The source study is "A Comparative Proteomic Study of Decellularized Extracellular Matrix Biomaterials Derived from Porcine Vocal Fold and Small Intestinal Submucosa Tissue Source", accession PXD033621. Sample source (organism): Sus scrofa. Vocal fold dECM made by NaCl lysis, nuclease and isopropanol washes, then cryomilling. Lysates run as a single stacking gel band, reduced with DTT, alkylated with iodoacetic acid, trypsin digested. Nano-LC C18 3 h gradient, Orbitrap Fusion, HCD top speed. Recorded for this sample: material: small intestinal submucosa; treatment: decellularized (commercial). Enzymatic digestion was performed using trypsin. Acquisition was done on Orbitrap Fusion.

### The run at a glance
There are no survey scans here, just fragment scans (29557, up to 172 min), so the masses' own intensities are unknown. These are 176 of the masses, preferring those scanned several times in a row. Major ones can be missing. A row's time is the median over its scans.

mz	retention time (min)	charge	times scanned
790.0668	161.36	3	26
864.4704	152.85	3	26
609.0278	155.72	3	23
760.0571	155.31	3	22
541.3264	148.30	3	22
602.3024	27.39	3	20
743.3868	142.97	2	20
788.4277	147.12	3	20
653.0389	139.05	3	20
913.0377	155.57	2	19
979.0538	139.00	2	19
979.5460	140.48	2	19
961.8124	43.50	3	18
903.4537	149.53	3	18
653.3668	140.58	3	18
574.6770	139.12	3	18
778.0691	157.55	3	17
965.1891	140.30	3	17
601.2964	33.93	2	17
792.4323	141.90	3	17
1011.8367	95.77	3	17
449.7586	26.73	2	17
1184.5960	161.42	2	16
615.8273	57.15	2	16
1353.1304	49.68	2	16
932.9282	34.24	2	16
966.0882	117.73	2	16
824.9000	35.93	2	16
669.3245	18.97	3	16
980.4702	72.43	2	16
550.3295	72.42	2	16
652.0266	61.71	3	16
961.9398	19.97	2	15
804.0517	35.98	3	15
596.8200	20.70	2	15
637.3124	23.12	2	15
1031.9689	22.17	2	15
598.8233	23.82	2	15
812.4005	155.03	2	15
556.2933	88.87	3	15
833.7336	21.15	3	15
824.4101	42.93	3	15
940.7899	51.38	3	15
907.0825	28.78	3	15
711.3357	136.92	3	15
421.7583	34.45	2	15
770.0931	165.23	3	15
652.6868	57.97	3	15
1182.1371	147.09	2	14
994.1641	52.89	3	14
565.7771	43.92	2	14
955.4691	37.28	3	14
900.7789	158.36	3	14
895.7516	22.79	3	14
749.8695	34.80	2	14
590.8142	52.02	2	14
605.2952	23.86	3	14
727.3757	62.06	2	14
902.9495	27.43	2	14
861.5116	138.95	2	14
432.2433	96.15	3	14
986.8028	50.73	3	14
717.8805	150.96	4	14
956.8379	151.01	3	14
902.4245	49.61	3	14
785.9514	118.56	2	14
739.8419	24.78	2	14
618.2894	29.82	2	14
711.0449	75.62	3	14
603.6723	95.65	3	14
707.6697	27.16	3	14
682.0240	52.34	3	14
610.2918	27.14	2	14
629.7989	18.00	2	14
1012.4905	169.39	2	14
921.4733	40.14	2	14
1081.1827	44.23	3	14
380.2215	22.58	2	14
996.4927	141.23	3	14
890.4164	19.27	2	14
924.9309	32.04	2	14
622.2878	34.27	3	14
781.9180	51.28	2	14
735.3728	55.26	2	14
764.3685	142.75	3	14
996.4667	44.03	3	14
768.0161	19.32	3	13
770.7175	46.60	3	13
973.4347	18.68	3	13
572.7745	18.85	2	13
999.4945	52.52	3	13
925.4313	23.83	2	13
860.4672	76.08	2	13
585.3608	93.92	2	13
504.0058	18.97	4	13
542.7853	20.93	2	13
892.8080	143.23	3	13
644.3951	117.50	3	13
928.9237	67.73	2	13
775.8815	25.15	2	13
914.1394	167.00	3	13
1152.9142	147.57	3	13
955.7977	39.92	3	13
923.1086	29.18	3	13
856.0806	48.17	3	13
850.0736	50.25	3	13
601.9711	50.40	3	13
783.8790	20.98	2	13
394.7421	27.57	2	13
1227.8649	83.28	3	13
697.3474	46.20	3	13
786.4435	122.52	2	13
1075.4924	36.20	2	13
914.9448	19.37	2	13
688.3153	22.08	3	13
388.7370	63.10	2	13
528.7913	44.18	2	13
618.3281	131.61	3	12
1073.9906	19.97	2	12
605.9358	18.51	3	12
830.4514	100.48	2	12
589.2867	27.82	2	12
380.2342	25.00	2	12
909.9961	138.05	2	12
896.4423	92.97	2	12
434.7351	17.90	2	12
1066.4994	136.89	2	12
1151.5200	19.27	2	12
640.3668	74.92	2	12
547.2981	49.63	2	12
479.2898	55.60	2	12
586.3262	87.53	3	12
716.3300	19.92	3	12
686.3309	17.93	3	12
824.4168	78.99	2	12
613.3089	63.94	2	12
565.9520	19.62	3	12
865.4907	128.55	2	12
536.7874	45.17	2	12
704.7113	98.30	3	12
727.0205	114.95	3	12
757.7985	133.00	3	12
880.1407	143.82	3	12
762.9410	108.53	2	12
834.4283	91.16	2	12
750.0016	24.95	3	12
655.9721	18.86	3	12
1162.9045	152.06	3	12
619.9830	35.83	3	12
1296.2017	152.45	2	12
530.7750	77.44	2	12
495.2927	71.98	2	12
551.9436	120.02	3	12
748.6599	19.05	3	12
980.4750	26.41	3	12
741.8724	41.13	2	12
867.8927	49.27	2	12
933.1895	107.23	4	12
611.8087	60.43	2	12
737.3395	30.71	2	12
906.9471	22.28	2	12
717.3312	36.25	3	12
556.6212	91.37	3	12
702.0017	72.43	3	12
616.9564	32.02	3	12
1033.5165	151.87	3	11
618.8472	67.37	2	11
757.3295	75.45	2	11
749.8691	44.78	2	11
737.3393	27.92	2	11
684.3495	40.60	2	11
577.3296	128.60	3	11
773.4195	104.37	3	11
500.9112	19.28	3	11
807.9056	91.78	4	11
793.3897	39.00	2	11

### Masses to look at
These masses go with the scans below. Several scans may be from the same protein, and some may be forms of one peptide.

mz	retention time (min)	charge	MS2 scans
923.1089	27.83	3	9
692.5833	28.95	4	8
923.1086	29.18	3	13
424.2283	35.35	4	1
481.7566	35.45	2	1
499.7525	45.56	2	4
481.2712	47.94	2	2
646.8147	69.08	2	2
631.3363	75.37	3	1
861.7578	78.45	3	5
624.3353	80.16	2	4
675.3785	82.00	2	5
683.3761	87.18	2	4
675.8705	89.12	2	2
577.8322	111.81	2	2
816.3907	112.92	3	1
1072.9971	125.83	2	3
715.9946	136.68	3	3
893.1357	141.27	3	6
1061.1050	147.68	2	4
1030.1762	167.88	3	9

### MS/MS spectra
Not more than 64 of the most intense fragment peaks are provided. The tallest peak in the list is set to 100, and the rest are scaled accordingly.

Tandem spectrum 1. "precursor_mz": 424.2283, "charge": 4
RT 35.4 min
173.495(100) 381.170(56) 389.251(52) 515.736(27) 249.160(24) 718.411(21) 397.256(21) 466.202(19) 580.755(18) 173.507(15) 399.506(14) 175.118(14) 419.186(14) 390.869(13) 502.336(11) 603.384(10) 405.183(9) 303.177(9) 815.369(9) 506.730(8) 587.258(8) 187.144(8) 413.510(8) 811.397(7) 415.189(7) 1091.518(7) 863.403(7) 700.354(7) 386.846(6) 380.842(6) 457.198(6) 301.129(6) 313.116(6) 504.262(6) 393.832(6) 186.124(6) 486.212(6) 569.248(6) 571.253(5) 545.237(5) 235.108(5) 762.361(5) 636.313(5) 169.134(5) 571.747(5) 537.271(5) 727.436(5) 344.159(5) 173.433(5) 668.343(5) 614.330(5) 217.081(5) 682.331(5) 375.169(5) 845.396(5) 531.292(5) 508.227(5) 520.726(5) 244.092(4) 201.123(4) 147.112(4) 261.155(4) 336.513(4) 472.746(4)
Ions assigned: y1 +K = 147.112; y4 +GGK = 389.251; y5 +L = 502.336; y6 +T = 603.384; y7 +D = 718.411; b6 = 762.361; b7 +T = 863.403; b9 +LD = 1091.518; b7-H2O = 845.396; a2 = 249.160; YHGQ internal = 486.212
Call: YLYHGQTLDTLGGKK (99%)

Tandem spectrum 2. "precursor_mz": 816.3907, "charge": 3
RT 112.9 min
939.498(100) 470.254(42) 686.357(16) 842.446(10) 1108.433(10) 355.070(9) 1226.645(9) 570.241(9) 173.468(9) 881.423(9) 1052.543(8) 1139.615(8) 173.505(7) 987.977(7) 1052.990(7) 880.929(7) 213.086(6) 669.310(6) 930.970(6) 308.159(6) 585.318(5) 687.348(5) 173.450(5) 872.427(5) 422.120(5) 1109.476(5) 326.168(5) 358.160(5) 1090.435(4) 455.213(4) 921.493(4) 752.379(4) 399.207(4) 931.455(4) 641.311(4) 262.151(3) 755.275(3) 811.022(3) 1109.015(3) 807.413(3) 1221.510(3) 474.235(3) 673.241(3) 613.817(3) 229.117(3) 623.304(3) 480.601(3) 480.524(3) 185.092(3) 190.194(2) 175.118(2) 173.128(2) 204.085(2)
Ions assigned: y1 +R = 175.118; y2 +S = 262.151; y3 +H = 399.207; y6 +TSV = 686.357; y8 +GV = 842.446; y9 +P = 939.498; y9++ = 470.254; y11 +SL = 1139.615; y12 +S = 1226.645; y16++ = 880.929; y18++ +DV = 987.977; b9 = 1108.433; b10 +L = 1221.510; y9-H2O = 921.493; b2-H2O = 213.086; b3-H2O = 326.168; b4-H2O = 455.213; b5-H2O = 570.241; b6-H2O = 669.310; VE internal = 229.117; IED internal = 358.160; EEM[+31.9898] internal = 422.120; y16++ iso1 = 881.423
Call: ETIEDVEEM[+31.9898]LSSLPGVTSVHSR (85%)

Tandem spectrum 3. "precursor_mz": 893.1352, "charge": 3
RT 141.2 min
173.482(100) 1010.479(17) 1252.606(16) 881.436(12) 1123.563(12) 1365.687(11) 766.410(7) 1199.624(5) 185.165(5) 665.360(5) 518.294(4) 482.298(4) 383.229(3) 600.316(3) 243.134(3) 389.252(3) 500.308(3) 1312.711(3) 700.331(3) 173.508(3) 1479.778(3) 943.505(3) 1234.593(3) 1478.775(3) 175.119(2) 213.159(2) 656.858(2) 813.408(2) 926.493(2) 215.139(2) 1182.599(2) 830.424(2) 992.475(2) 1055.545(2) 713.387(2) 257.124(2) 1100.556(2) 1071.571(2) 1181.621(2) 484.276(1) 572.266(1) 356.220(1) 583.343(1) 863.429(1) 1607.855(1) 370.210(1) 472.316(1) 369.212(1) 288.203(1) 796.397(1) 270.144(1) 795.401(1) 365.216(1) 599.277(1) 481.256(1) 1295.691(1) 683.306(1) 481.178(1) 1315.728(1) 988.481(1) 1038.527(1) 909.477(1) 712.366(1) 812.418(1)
Ions assigned: y1 +R = 175.119; y2 +L = 288.203; y3 +T = 389.252; y4 +E = 518.294; y5 +F = 665.360; y6 +T = 766.410; y7 +D = 881.436; y8 +E = 1010.479; y9 +I = 1123.563; y10 +E = 1252.606; y11 +I = 1365.687; y12 +I = 1478.775; b2 +VI = 213.159; b5 +STV = 500.308; b8 +TNN[+0.9840] = 830.424; b9 +I = 943.505; b10 +Q = 1071.571; b11 +Q = 1199.624; b12 +I = 1312.711; y7-H2O = 863.429; y8-H2O = 992.475; y10-H2O = 1234.593; y13-NH3++ = 795.401; b4-H2O = 383.229; b5-H2O = 482.298; b6-H2O = 583.343; b8-H2O = 812.418; b11-H2O = 1181.621; b11-NH3 = 1182.599; b12-NH3 = 1295.691; a2 = 185.165; a5 = 472.316; TL internal = 215.139; IE internal = 243.134; QQ internal = 257.124; IIE internal = 356.220; IQQ internal = 370.210; QIIE internal = 484.276; y12 iso1 = 1479.778
Call: VISTVTNN[+0.9840]IQQIIEIEDTFETLR (50%); VISTVTN[+0.9840]NIQQIIEIEDTFETLR (45%)
Positional isomers that this scan does not fully resolve.

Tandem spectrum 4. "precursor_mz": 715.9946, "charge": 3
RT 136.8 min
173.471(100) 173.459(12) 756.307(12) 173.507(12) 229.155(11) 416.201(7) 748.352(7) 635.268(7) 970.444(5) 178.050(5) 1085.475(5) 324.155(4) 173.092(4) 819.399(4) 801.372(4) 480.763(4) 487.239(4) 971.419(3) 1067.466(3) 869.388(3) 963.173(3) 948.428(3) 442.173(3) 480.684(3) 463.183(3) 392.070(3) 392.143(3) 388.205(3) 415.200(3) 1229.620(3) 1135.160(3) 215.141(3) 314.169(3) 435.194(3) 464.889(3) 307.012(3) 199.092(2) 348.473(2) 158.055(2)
Ions assigned: y6 = 756.307; y7 +L = 869.388; y8 +T = 970.444; y9 +D = 1085.475; b2 +TA = 173.092; b4 +FD = 435.194; b6 +EA = 635.268; b7 +I = 748.352; b8 +A = 819.399; b9 +E = 948.428; y9-H2O = 1067.466; b8-H2O = 801.372; EAI internal = 314.169; FDE internal = 392.143; AFDE internal = 463.183
Call: TAFDEAIAELDTLN[+0.9840]EDSYK (90%)

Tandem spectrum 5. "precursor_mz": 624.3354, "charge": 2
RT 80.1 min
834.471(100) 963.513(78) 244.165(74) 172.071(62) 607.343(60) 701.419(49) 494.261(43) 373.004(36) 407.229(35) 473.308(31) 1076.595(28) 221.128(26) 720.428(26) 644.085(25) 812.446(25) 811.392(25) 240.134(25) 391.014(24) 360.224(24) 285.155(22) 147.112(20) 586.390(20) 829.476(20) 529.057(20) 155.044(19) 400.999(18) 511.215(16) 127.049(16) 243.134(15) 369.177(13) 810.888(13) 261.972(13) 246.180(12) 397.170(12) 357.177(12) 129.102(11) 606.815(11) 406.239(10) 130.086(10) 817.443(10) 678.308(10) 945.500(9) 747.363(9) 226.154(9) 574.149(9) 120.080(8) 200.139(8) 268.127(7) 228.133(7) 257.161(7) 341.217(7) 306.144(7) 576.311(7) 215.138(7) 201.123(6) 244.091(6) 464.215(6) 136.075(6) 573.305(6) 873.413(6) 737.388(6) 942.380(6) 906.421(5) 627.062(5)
Ions assigned: y1 +K = 147.112; y2 +P = 244.165; y3 +Y = 407.229; y4 +S = 494.261; y5 +L = 607.343; y6 +L = 720.428; y7 +N = 834.471; y8 +E = 963.513; y9 +L = 1076.595; b2 +GN = 172.071; b3 +L = 285.155; y1-H2O = 129.102; y1-NH3 = 130.086; y2-H2O = 226.154; y7-NH3 = 817.443; y8-H2O = 945.500; b2-NH3 = 155.044; b3-NH3 = 268.127; b4-NH3 = 397.170; b5-NH3 = 511.215; b7-NH3 = 737.388; a3 = 257.161; NL-CO internal = 200.139; LS internal = 201.123; LE-CO internal = 215.138; NL internal = 228.133; LE internal = 243.134; EN internal = 244.091; NLL internal = 341.217; NLE internal = 357.177; imm(Y) = 136.075
Call: GNLENLLSYPK (99%)

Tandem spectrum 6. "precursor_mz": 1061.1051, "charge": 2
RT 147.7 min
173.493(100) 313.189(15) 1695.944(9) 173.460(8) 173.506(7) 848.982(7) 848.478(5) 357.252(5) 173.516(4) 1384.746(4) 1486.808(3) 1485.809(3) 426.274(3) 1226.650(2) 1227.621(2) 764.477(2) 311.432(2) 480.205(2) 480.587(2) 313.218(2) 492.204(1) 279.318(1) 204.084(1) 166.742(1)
Ions assigned: y3 +PLK = 357.252; y6 +FFL = 764.477; y13 = 1485.809; y15 +PL = 1695.944; y15++ = 848.478; b3 +IAQ = 313.189; b4 +L = 426.274; b12-H2O = 1226.650; b14-H2O = 1486.808; y15++ iso1 = 848.982
Call: IAQLPLTGSM[+31.9898]SIIFFLPLK (35%)

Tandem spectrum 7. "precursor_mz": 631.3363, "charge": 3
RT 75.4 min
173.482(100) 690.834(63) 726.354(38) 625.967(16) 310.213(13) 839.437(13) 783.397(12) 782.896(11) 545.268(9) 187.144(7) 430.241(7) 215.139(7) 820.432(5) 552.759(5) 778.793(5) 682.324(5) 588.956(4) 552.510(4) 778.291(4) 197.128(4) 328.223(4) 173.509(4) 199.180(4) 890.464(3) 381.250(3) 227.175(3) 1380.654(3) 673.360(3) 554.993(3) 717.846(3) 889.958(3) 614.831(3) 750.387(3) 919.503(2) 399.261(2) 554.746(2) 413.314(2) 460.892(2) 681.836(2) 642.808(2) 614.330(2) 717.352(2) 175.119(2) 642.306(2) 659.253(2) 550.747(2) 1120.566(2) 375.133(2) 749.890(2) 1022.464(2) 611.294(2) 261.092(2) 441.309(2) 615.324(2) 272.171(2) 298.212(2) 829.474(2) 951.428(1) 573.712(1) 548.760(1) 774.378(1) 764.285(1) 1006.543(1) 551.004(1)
Ions assigned: y1 +R = 175.119; y2 +P = 272.171; y4 +GT = 430.241; y5 +D = 545.268; y6 +K = 673.360; y7 +F = 820.432; y8 +V = 919.503; y9 +S = 1006.543; y10 +N = 1120.566; y11++ +M[+31.9898] = 642.306; y12 +P = 1380.654; y12++ = 690.834; y13++ +A = 726.354; y14++ +L = 782.896; y15++ +L = 839.437; y16++ +T = 889.958; b2 +LT = 215.139; b3 +L = 328.223; b4 +L = 441.309; y12-H2O++ = 681.836; y12-NH3++ = 682.324; y13-H2O++ = 717.352; y13-NH3++ = 717.846; y14-NH3++ = 774.378; b2-H2O = 197.128; b3-H2O = 310.213; a2 = 187.144; a4 = 413.314; LL-CO internal = 199.180; LL internal = 227.175; PM[+31.9898] internal = 261.092; LLA internal = 298.212; PM[+31.9898]N internal = 375.133; TLLA internal = 399.261; y11++ iso1 = 642.808; y14++ iso1 = 783.397; y16++ iso1 = 890.464
Call: LTLLAPM[+31.9898]NSVFKDGTPR (90%)

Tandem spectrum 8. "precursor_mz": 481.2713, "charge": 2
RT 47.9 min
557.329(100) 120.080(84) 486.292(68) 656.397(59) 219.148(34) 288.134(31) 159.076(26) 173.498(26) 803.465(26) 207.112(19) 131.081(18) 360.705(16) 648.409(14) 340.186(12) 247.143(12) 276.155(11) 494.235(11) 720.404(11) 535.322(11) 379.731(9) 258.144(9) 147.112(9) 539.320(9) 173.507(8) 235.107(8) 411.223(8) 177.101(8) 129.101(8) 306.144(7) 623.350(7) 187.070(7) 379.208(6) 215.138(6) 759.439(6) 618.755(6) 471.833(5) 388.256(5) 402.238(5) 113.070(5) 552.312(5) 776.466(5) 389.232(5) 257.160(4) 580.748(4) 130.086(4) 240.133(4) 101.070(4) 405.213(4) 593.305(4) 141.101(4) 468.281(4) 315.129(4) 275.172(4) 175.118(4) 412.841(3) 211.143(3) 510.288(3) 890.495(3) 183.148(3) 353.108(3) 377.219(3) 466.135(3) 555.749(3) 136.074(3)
Ions assigned: y1 +K = 147.112; y2 +E = 276.155; y4 +PL = 486.292; y5 +A = 557.329; y6 +V = 656.397; y7 +F = 803.465; y7++ = 402.238; y8 +S = 890.495; b2 +AS = 159.076; b3 +F = 306.144; b4 +V = 405.213; y1-H2O = 129.101; y1-NH3 = 130.086; y2-H2O = 258.144; y4-H2O = 468.281; y5-H2O = 539.320; b3-H2O = 288.134; a2 = 131.081; a4 = 377.219; PL-CO internal = 183.148; SF-CO internal = 207.112; PL internal = 211.143; FV-CO internal = 219.148; SF internal = 235.107; FV internal = 247.143; PLE internal = 340.186; APLE internal = 411.223; imm(F) = 120.080
Call: ASFVAPLEK (99%)

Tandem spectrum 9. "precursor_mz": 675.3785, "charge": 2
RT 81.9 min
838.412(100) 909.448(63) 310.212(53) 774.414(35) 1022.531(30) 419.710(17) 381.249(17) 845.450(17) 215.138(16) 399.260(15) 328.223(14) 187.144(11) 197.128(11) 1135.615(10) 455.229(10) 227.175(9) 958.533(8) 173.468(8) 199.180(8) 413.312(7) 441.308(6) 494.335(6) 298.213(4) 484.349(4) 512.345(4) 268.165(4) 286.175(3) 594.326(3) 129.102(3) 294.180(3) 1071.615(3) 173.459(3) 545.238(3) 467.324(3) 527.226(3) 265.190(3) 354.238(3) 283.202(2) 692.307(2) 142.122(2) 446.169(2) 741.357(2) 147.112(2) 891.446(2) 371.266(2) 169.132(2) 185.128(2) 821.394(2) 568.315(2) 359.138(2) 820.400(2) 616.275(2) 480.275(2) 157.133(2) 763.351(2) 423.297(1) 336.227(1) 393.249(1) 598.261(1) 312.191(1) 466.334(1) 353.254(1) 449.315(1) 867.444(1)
Compared with scan 7, the neutral mass is about 542.24 Da lighter. Recurring here: that scan's b2, b3 and b4. Shifted by that mass, divided by the ion's charge: scan 7's y12 to 838.412 (y7 here), y12++ to 419.710 (y7++ here), y13++ to 455.229 (y8++ here), y15++ to 568.315 (y10++ here).
Ions assigned: y1 +K = 147.112; y2 +F = 294.180; y3 +V = 393.249; y4 +S = 480.275; y5 +N = 594.326; y6 +M[+15.9949] = 741.357; y7 +P = 838.412; y7++ = 419.710; y8 +A = 909.448; y8++ = 455.229; y9 +L = 1022.531; y10 +L = 1135.615; y10++ = 568.315; b2 +LT = 215.138; b3 +L = 328.223; b4 +L = 441.308; b5 +A = 512.345; y1-H2O = 129.102; y7-CH4SO = 774.414; y7-H2O = 820.400; y7-NH3 = 821.394; y8-CH4SO = 845.450; y8-H2O = 891.446; y9-CH4SO = 958.533; y10-CH4SO = 1071.615; b2-H2O = 197.128; b3-H2O = 310.212; b4-H2O = 423.297; b5-H2O = 494.335; a2 = 187.144; a4 = 413.312; a5 = 484.349; LA-CO internal = 157.133; LA internal = 185.128; LL-CO internal = 199.180; LL internal = 227.175; LLA internal = 298.213; PM[+15.9949]N internal = 359.138; TLLA internal = 399.260; PM[+15.9949]NS internal = 446.169; PM[+15.9949]NSV internal = 545.238; PM[+15.9949]NSVF internal = 692.307
Call: LTLLAPM[+15.9949]NSVFK (99%)

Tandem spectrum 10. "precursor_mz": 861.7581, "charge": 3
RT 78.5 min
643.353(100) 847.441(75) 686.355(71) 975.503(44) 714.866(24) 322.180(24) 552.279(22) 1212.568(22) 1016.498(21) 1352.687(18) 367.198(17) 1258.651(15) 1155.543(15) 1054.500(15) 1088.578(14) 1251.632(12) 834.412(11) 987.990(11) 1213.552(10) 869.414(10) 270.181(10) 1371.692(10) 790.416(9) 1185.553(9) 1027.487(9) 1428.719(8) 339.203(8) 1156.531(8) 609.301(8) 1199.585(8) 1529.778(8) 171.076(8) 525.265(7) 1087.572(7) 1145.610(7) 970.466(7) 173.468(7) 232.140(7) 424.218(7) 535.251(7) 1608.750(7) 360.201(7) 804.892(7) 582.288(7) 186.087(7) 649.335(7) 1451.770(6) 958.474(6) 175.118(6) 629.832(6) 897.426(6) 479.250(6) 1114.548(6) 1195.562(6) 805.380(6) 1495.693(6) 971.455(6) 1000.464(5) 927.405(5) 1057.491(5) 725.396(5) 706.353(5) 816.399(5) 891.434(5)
Ions assigned: y1 +R = 175.118; y2 +G = 232.140; y3 +Q = 360.201; y6 +P[+15.9949]GL = 643.353; y6++ = 322.180; y7 +F = 790.416; y8 +G = 847.441; y8++ = 424.218; y9 +Q = 975.503; y10 +L = 1088.578; y11 +G = 1145.610; y12 +P[+15.9949] = 1258.651; y12++ = 629.832; y13 +P[+15.9949] = 1371.692; y13++ = 686.355; y14 +G = 1428.719; y14++ = 714.866; y15 +T = 1529.778; y19++ = 987.990; y20++ +G = 1016.498; y22++ +PV = 1114.548; y24++ +P[+15.9949]G = 1199.585; b2 +GQ = 186.087; b6 = 552.279; b7 +G = 609.301; b8 +P = 706.353; b9 +Q = 834.412; b10 +G = 891.434; b11 +Y = 1054.500; b12 +T = 1155.543; b13 +G = 1212.568; b16 +P[+15.9949]P[+15.9949]G = 1495.693; b17 +L = 1608.750; y9-NH3 = 958.474; b6-NH3 = 535.251; b9-H2O = 816.399; P[+15.9949]G internal = 171.076; P[+15.9949]GPV internal = 367.198; P[+15.9949]P[+15.9949]GLQ internal = 525.265; P[+15.9949]P[+15.9949]GLQG internal = 582.288
Call: GQP[+15.9949]GPVGPQGYTGP[+15.9949]P[+15.9949]GLQGFP[+15.9949]GLQGR (70%)

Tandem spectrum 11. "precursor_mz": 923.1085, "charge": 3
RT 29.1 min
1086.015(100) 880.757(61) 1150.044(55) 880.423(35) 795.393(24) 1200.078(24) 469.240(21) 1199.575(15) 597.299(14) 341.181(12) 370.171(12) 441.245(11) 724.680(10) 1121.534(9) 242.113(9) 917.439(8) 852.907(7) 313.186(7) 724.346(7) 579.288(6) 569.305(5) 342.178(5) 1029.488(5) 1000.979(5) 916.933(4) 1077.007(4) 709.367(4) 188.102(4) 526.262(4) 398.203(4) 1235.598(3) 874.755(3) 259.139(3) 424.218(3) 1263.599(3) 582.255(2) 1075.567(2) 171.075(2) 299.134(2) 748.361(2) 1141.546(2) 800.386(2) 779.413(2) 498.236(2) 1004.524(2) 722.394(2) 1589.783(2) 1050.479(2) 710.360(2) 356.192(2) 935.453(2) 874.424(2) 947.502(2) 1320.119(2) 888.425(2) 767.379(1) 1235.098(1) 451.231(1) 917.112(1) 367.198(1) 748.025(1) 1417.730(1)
Ions assigned: none
Call: none found

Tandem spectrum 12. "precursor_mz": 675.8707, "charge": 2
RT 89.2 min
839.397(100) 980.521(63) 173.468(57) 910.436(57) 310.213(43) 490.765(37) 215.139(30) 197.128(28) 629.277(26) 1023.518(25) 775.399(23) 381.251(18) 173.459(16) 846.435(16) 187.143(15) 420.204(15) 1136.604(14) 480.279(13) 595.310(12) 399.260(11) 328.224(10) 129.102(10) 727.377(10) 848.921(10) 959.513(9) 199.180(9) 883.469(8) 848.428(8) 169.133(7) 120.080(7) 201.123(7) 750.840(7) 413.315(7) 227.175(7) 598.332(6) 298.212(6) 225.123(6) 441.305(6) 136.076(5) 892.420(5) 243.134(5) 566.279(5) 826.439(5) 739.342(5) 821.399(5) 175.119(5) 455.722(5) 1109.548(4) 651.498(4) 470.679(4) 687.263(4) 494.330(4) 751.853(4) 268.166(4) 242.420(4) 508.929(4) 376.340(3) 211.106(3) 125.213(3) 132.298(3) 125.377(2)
Relative to scan 9, the neutral mass is about 0.98 Da heavier. Recurring here: scan 9's b2, b3, b4 and y4. Shifted by that mass, divided by the ion's charge: that scan's y5 to 595.310, y7 to 839.397, y7++ to 420.204, y8 to 910.436, y8++ to 455.722.
Ions assigned: y4 = 480.279; y5 +N[+0.9840] = 595.310; y7 +PM[+15.9949] = 839.397; y7++ = 420.204; y8 +A = 910.436; y8++ = 455.722; y9 +L = 1023.518; y10 +L = 1136.604; b2 +LT = 215.139; b3 +L = 328.224; b4 +L = 441.305; y1-H2O = 129.102; y7-CH4SO = 775.399; y8-CH4SO = 846.435; y8-H2O = 892.420; b2-H2O = 197.128; b3-H2O = 310.213; b5-H2O = 494.330; a2 = 187.143; a4 = 413.315; LL-CO internal = 199.180; LL internal = 227.175; LLA internal = 298.212; TLLA internal = 399.260; imm(F) = 120.080
Call: LTLLAPM[+15.9949]N[+0.9840]SVFK (60%); LTLLAP[+15.9949]MN[+0.9840]SVFK (35%)
Positional isomers that this scan does not fully resolve.

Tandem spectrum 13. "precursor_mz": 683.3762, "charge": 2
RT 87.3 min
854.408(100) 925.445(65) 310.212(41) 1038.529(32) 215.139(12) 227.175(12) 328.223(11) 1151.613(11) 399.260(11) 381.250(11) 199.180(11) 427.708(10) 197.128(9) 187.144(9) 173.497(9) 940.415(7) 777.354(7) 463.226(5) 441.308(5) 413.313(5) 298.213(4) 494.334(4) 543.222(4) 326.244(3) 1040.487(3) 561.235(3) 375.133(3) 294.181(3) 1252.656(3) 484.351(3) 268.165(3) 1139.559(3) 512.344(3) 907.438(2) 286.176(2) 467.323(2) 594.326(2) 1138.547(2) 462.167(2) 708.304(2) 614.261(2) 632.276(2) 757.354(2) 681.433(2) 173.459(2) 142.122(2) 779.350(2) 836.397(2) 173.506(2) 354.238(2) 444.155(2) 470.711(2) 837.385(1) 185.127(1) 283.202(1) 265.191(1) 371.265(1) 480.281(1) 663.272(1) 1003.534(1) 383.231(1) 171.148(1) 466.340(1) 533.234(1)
Compared with scan 7, the neutral mass is about 526.25 Da lighter. Shared peaks include scan 7's b2, b3 and b4. Shifted by that mass, divided by the ion's charge: scan 7's y7 to 294.181 (y2 here), y9 to 480.281 (y4 here), y10 to 594.326 (y5 here), y12 to 854.408 (y7 here), y12++ to 427.708 (y7++ here).
Ions assigned: y2 +FK = 294.181; y4 +SV = 480.281; y5 +N = 594.326; y6 +M[+31.9898] = 757.354; y7 +P = 854.408; y7++ = 427.708; y8 +A = 925.445; y8++ = 463.226; y9 +L = 1038.529; y10 +L = 1151.613; y11 +T = 1252.656; b2 +LT = 215.139; b3 +L = 328.223; b4 +L = 441.308; b5 +A = 512.344; y7-H2O = 836.397; y7-NH3 = 837.385; y8-H2O = 907.438; b2-H2O = 197.128; b3-H2O = 310.212; b5-H2O = 494.334; a2 = 187.144; a4 = 413.313; a5 = 484.351; LA internal = 185.127; LL-CO internal = 199.180; LL internal = 227.175; LLA internal = 298.213; PM[+31.9898]N internal = 375.133; TLLA internal = 399.260; PM[+31.9898]NS internal = 462.167; PM[+31.9898]NSV internal = 561.235; PM[+31.9898]NSVF internal = 708.304
Call: LTLLAPM[+31.9898]NSVFK (90%)

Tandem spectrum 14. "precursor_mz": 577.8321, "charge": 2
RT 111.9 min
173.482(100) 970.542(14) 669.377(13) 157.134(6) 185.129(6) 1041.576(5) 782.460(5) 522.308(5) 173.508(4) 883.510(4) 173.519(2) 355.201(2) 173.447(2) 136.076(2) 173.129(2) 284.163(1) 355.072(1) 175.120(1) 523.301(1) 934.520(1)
Ions assigned: y1 +R = 175.120; y4 +SLF = 522.308; y5 +F = 669.377; y6 +L = 782.460; y7 +T = 883.510; y8 +S = 970.542; y9 +A = 1041.576; b2 +IA = 185.129; b4-H2O = 355.201; a2 = 157.134
Call: IASTLFSLFR (99%)

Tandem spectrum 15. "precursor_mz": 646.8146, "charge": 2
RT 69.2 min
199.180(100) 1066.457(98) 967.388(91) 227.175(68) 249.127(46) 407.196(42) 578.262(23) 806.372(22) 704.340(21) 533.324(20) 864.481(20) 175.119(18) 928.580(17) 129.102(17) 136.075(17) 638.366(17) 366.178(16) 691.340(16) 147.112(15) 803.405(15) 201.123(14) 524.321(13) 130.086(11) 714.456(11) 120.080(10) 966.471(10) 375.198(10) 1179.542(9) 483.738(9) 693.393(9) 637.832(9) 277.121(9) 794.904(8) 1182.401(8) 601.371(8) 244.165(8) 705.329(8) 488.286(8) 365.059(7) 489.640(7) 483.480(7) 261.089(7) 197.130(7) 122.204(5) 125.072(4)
Ions assigned: y1 +K = 147.112; y3 +PM[+31.9898] = 407.196; y5 +GN = 578.262; y6 +L = 691.340; y7 +D = 806.372; y8 +C[+58.0055] = 967.388; y9 +V = 1066.457; y10 +L = 1179.542; b2 +LL = 227.175; y1-H2O = 129.102; y1-NH3 = 130.086; b9-NH3 = 966.471; a2 = 199.180; VC[+58.0055] internal = 261.089
Call: LLVC[+58.0055]DLGNPM[+31.9898]K (85%)

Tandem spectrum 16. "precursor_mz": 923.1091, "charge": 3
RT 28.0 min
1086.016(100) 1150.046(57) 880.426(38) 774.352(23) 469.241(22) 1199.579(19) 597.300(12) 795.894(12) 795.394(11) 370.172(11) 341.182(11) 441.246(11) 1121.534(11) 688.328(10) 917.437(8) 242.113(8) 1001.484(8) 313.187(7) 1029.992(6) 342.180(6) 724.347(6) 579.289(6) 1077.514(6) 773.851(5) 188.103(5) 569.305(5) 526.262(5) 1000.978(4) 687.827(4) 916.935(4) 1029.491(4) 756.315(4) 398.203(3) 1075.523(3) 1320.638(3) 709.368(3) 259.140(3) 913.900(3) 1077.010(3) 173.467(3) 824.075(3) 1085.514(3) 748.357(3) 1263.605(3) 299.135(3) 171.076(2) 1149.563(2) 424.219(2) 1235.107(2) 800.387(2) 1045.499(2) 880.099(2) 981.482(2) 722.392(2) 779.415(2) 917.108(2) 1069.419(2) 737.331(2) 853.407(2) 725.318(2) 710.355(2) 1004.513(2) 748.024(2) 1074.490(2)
Ions assigned: none
Call: unassigned

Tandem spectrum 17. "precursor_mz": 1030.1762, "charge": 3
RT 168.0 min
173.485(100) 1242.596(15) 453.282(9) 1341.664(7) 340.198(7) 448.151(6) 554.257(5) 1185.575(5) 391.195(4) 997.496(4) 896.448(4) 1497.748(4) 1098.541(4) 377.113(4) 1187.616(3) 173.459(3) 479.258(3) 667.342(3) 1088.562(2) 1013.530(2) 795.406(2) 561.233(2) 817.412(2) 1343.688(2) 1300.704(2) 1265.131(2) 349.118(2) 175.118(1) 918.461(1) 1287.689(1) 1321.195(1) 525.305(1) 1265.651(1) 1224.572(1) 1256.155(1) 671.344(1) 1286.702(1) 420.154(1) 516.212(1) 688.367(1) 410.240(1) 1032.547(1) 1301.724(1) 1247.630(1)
Ions assigned: y1 +R = 175.118; y3 +TD = 391.195; y4 +Y = 554.257; y5 +L = 667.342; y6 +Q = 795.406; y7 +T = 896.448; y8 +T = 997.496; y9 +T = 1098.541; y10 +S = 1185.575; y11 +G = 1242.596; y12 +V = 1341.664; y14 +GV = 1497.748; y24++ = 1321.195; b4 = 377.113; b5 +A = 448.151; b6 +L = 561.233; a4 = 349.118; a5 = 420.154; PLSNL internal = 525.305; PLSNLY internal = 688.367
Call: GC[+47.9847]PAALPLSNLYETLGVVGSTTTQLYTDR (85%)

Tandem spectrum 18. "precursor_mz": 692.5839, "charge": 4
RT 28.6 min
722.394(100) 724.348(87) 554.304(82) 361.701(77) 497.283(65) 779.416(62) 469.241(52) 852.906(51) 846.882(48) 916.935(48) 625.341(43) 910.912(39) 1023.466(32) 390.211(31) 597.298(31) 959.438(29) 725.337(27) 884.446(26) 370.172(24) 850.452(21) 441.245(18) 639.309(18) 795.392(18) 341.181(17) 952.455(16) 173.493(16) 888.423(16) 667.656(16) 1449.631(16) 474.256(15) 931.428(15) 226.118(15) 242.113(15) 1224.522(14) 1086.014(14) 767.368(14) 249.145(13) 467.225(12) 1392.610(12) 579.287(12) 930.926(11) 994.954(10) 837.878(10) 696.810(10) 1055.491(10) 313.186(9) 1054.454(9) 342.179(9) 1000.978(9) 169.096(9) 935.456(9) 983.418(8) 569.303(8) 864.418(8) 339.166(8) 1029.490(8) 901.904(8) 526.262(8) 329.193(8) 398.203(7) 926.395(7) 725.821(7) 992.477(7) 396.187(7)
Ions assigned: none
Call: unknown

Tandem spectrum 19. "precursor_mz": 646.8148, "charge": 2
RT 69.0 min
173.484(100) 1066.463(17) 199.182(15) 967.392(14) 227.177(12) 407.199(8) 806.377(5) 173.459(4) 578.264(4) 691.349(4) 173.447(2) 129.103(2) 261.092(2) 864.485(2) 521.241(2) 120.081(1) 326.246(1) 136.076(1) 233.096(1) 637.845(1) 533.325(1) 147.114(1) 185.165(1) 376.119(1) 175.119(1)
Same precursor as scan 15 and at about the same time. Shared peaks include scan 15's b2, y1, y3, y5, y6, y7, y8 and y9.
Ions assigned: y1 +K = 147.114; y3 +PM[+31.9898] = 407.199; y4 +N = 521.241; y5 +G = 578.264; y6 +L = 691.349; y7 +D = 806.377; y8 +C[+58.0055] = 967.392; y9 +V = 1066.463; b2 +LL = 227.177; b3 +V = 326.246; y1-H2O = 129.103; a2 = 199.182; VC[+58.0055]-CO internal = 233.096; VC[+58.0055] internal = 261.092; VC[+58.0055]D internal = 376.119
Call: LLVC[+58.0055]DLGNPM[+31.9898]K (90%)

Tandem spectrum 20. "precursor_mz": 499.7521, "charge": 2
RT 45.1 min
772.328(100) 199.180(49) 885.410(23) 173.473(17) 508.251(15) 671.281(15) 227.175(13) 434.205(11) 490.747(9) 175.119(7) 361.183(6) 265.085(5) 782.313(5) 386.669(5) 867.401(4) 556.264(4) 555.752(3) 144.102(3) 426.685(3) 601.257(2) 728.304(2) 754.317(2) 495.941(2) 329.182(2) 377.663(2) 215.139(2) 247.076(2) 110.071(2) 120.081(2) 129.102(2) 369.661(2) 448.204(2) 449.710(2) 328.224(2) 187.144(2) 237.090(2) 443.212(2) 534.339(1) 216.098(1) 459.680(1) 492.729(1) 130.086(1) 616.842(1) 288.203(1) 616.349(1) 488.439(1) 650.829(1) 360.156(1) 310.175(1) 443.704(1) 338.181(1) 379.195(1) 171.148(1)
Ions assigned: y1 +R = 175.119; y3 +GE = 361.183; y4 +F = 508.251; y5 +M[+31.9898] = 671.281; y6 +T = 772.328; y6++ = 386.669; y7 +L = 885.410; y7++ = 443.212; b2 +IL = 227.175; b3 +T = 328.224; y6-H2O = 754.317; y6-H2O++ = 377.663; y7-H2O = 867.401; y7-H2O++ = 434.205; a2 = 199.180; precursor-H2O++ = 490.747; LT-CO internal = 187.144; LT internal = 215.139; TM[+31.9898]-CO internal = 237.090; TM[+31.9898]-H2O internal = 247.076; TM[+31.9898] internal = 265.085; imm(F) = 120.081
Call: ILTM[+31.9898]FGER (90%)

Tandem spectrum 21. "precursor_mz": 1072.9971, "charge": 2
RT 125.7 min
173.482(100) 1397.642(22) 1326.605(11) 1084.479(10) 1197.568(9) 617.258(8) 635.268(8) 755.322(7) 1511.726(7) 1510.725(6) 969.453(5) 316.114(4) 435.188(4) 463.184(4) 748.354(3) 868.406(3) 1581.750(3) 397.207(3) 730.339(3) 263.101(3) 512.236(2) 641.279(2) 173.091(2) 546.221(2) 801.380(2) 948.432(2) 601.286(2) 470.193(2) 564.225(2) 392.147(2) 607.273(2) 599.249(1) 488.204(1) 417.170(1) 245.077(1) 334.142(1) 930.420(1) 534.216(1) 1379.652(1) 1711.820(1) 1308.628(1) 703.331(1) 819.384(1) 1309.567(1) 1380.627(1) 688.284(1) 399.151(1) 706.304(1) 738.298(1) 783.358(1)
Against scan 4, this peptide measures about 0.98 Da lighter. The peaks in common include that scan's b2, b4, b6, b7, b8 and b9. Moved by the same mass: that scan's y6 to 755.322, y7 to 868.406, y8 to 969.453, y9 to 1084.479.
Ions assigned: y3 +SYK = 397.207; y4 +D = 512.236; y5 +E = 641.279; y6 +N = 755.322; y7 +L = 868.406; y8 +T = 969.453; y9 +D = 1084.479; y10 +L = 1197.568; y11 +E = 1326.605; y12 +A = 1397.642; y13 +I = 1510.725; y14 +A = 1581.750; b2 +TA = 173.091; b4 +FD = 435.188; b5 +E = 564.225; b6 +A = 635.268; b7 +I = 748.354; b8 +A = 819.384; b9 +E = 948.432; y6-NH3 = 738.298; y11-NH3 = 1309.567; y12-NH3 = 1380.627; b5-H2O = 546.221; b6-H2O = 617.258; b7-H2O = 730.339; b8-H2O = 801.380; b9-H2O = 930.420; a6 = 607.273; DE internal = 245.077; FD internal = 263.101; DEA internal = 316.114; AFD internal = 334.142; FDE internal = 392.147; AFDE internal = 463.184; y13 iso1 = 1511.726
Call: TAFDEAIAELDTLNEDSYK (99%)

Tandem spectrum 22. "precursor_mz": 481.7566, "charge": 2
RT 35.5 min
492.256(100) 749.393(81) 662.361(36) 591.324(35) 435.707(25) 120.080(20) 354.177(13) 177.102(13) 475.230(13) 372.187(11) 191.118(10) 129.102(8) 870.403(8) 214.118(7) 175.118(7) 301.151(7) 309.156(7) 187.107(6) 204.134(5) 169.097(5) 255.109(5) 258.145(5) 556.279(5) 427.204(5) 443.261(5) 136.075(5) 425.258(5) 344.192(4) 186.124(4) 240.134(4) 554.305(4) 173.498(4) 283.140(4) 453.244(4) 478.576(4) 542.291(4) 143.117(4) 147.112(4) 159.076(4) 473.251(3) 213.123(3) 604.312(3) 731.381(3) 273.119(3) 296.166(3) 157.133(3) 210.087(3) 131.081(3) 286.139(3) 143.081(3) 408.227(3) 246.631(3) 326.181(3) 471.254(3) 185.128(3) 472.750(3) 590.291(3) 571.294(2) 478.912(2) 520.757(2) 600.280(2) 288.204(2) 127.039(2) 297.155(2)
Ions assigned: y1 +R = 175.118; y4 +P[+15.9949]GF = 492.256; y5 +V = 591.324; y5++ = 296.166; y6 +A = 662.361; y7 +S = 749.393; y9++ +GV = 453.244; b3 +GGV = 214.118; b4 +S = 301.151; b5 +A = 372.187; b6 +V = 471.254; y4-NH3 = 475.230; y7-H2O = 731.381; b4-H2O = 283.140; b5-H2O = 354.177; a3 = 186.124; a5 = 344.192; a6 = 443.261; precursor-H2O++ = 472.750; SA-CO internal = 131.081; SA internal = 159.076; VS-H2O internal = 169.097; VP[+15.9949]-CO internal = 185.128; VS internal = 187.107; VP[+15.9949] internal = 213.123; VSA-H2O internal = 240.134; VSA internal = 258.145; imm(F) = 120.080
Call: GGVSAVP[+15.9949]GFR (70%)

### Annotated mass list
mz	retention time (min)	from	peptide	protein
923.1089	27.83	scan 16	unassigned	-
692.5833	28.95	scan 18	unassigned	-
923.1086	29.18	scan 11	unassigned	-
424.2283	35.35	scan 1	YLYHGQTLDTLGGKK	TGFBI
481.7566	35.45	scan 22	GGVSAVP[+15.9949]GFR (uncertain)	COL4A2, if the peptide is right
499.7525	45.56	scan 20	ILTM[+31.9898]FGER	GIMAP4
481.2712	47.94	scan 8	ASFVAPLEK	Serpin family F member 1 (A0A8D1K1R0)
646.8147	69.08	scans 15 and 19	LLVC[+58.0055]DLGNPM[+31.9898]K	Integrin alpha-5 (A0A481ARM8)
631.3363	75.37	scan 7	LTLLAPM[+31.9898]NSVFKDGTPR	TGFBI
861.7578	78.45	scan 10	GQP[+15.9949]GPVGPQGYTGP[+15.9949]P[+15.9949]GLQGFP[+15.9949]GLQGR (uncertain)	COL4A2, if the peptide is right
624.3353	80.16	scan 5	GNLENLLSYPK	Serpin domain-containing protein (A0A8D1YTQ7)
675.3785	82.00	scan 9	LTLLAPM[+15.9949]NSVFK	TGFBI
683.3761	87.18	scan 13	LTLLAPM[+31.9898]NSVFK	TGFBI
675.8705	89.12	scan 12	LTLLAPM[+15.9949]N[+0.9840]SVFK (site uncertain)	TGFBI
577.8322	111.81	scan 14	IASTLFSLFR	GIMAP4
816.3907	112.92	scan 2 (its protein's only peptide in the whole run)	ETIEDVEEM[+31.9898]LSSLPGVTSVHSR	PSMD13 (rests on one peptide)
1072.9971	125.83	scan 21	TAFDEAIAELDTLNEDSYK	YWHAQ
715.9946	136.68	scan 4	TAFDEAIAELDTLN[+0.9840]EDSYK	YWHAQ
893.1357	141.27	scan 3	VISTVTNN[+0.9840]IQQIIEIEDTFETLR (site uncertain)	TGFBI
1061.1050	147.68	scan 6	IAQLPLTGSM[+31.9898]SIIFFLPLK (only a guess)	Serpin family F member 1 (A0A8D1K1R0), if the peptide is right
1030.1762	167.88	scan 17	GC[+47.9847]PAALPLSNLYETLGVVGSTTTQLYTDR	a variant or close relative of TGFBI

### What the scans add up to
- Scans 1, 3, 7, 9, 12, 13 and 17: 5 peptides of Transforming growth factor-beta-induced protein ig-h3 (TGFBI, O11780) or of its close relatives.
- Scans 14 and 20: 2 peptides of GTPase, IMAP family member 4 (GIMAP4, A0A8D0I2N2). These scans cover residues 136-143 and 312-321 of its 322 residues.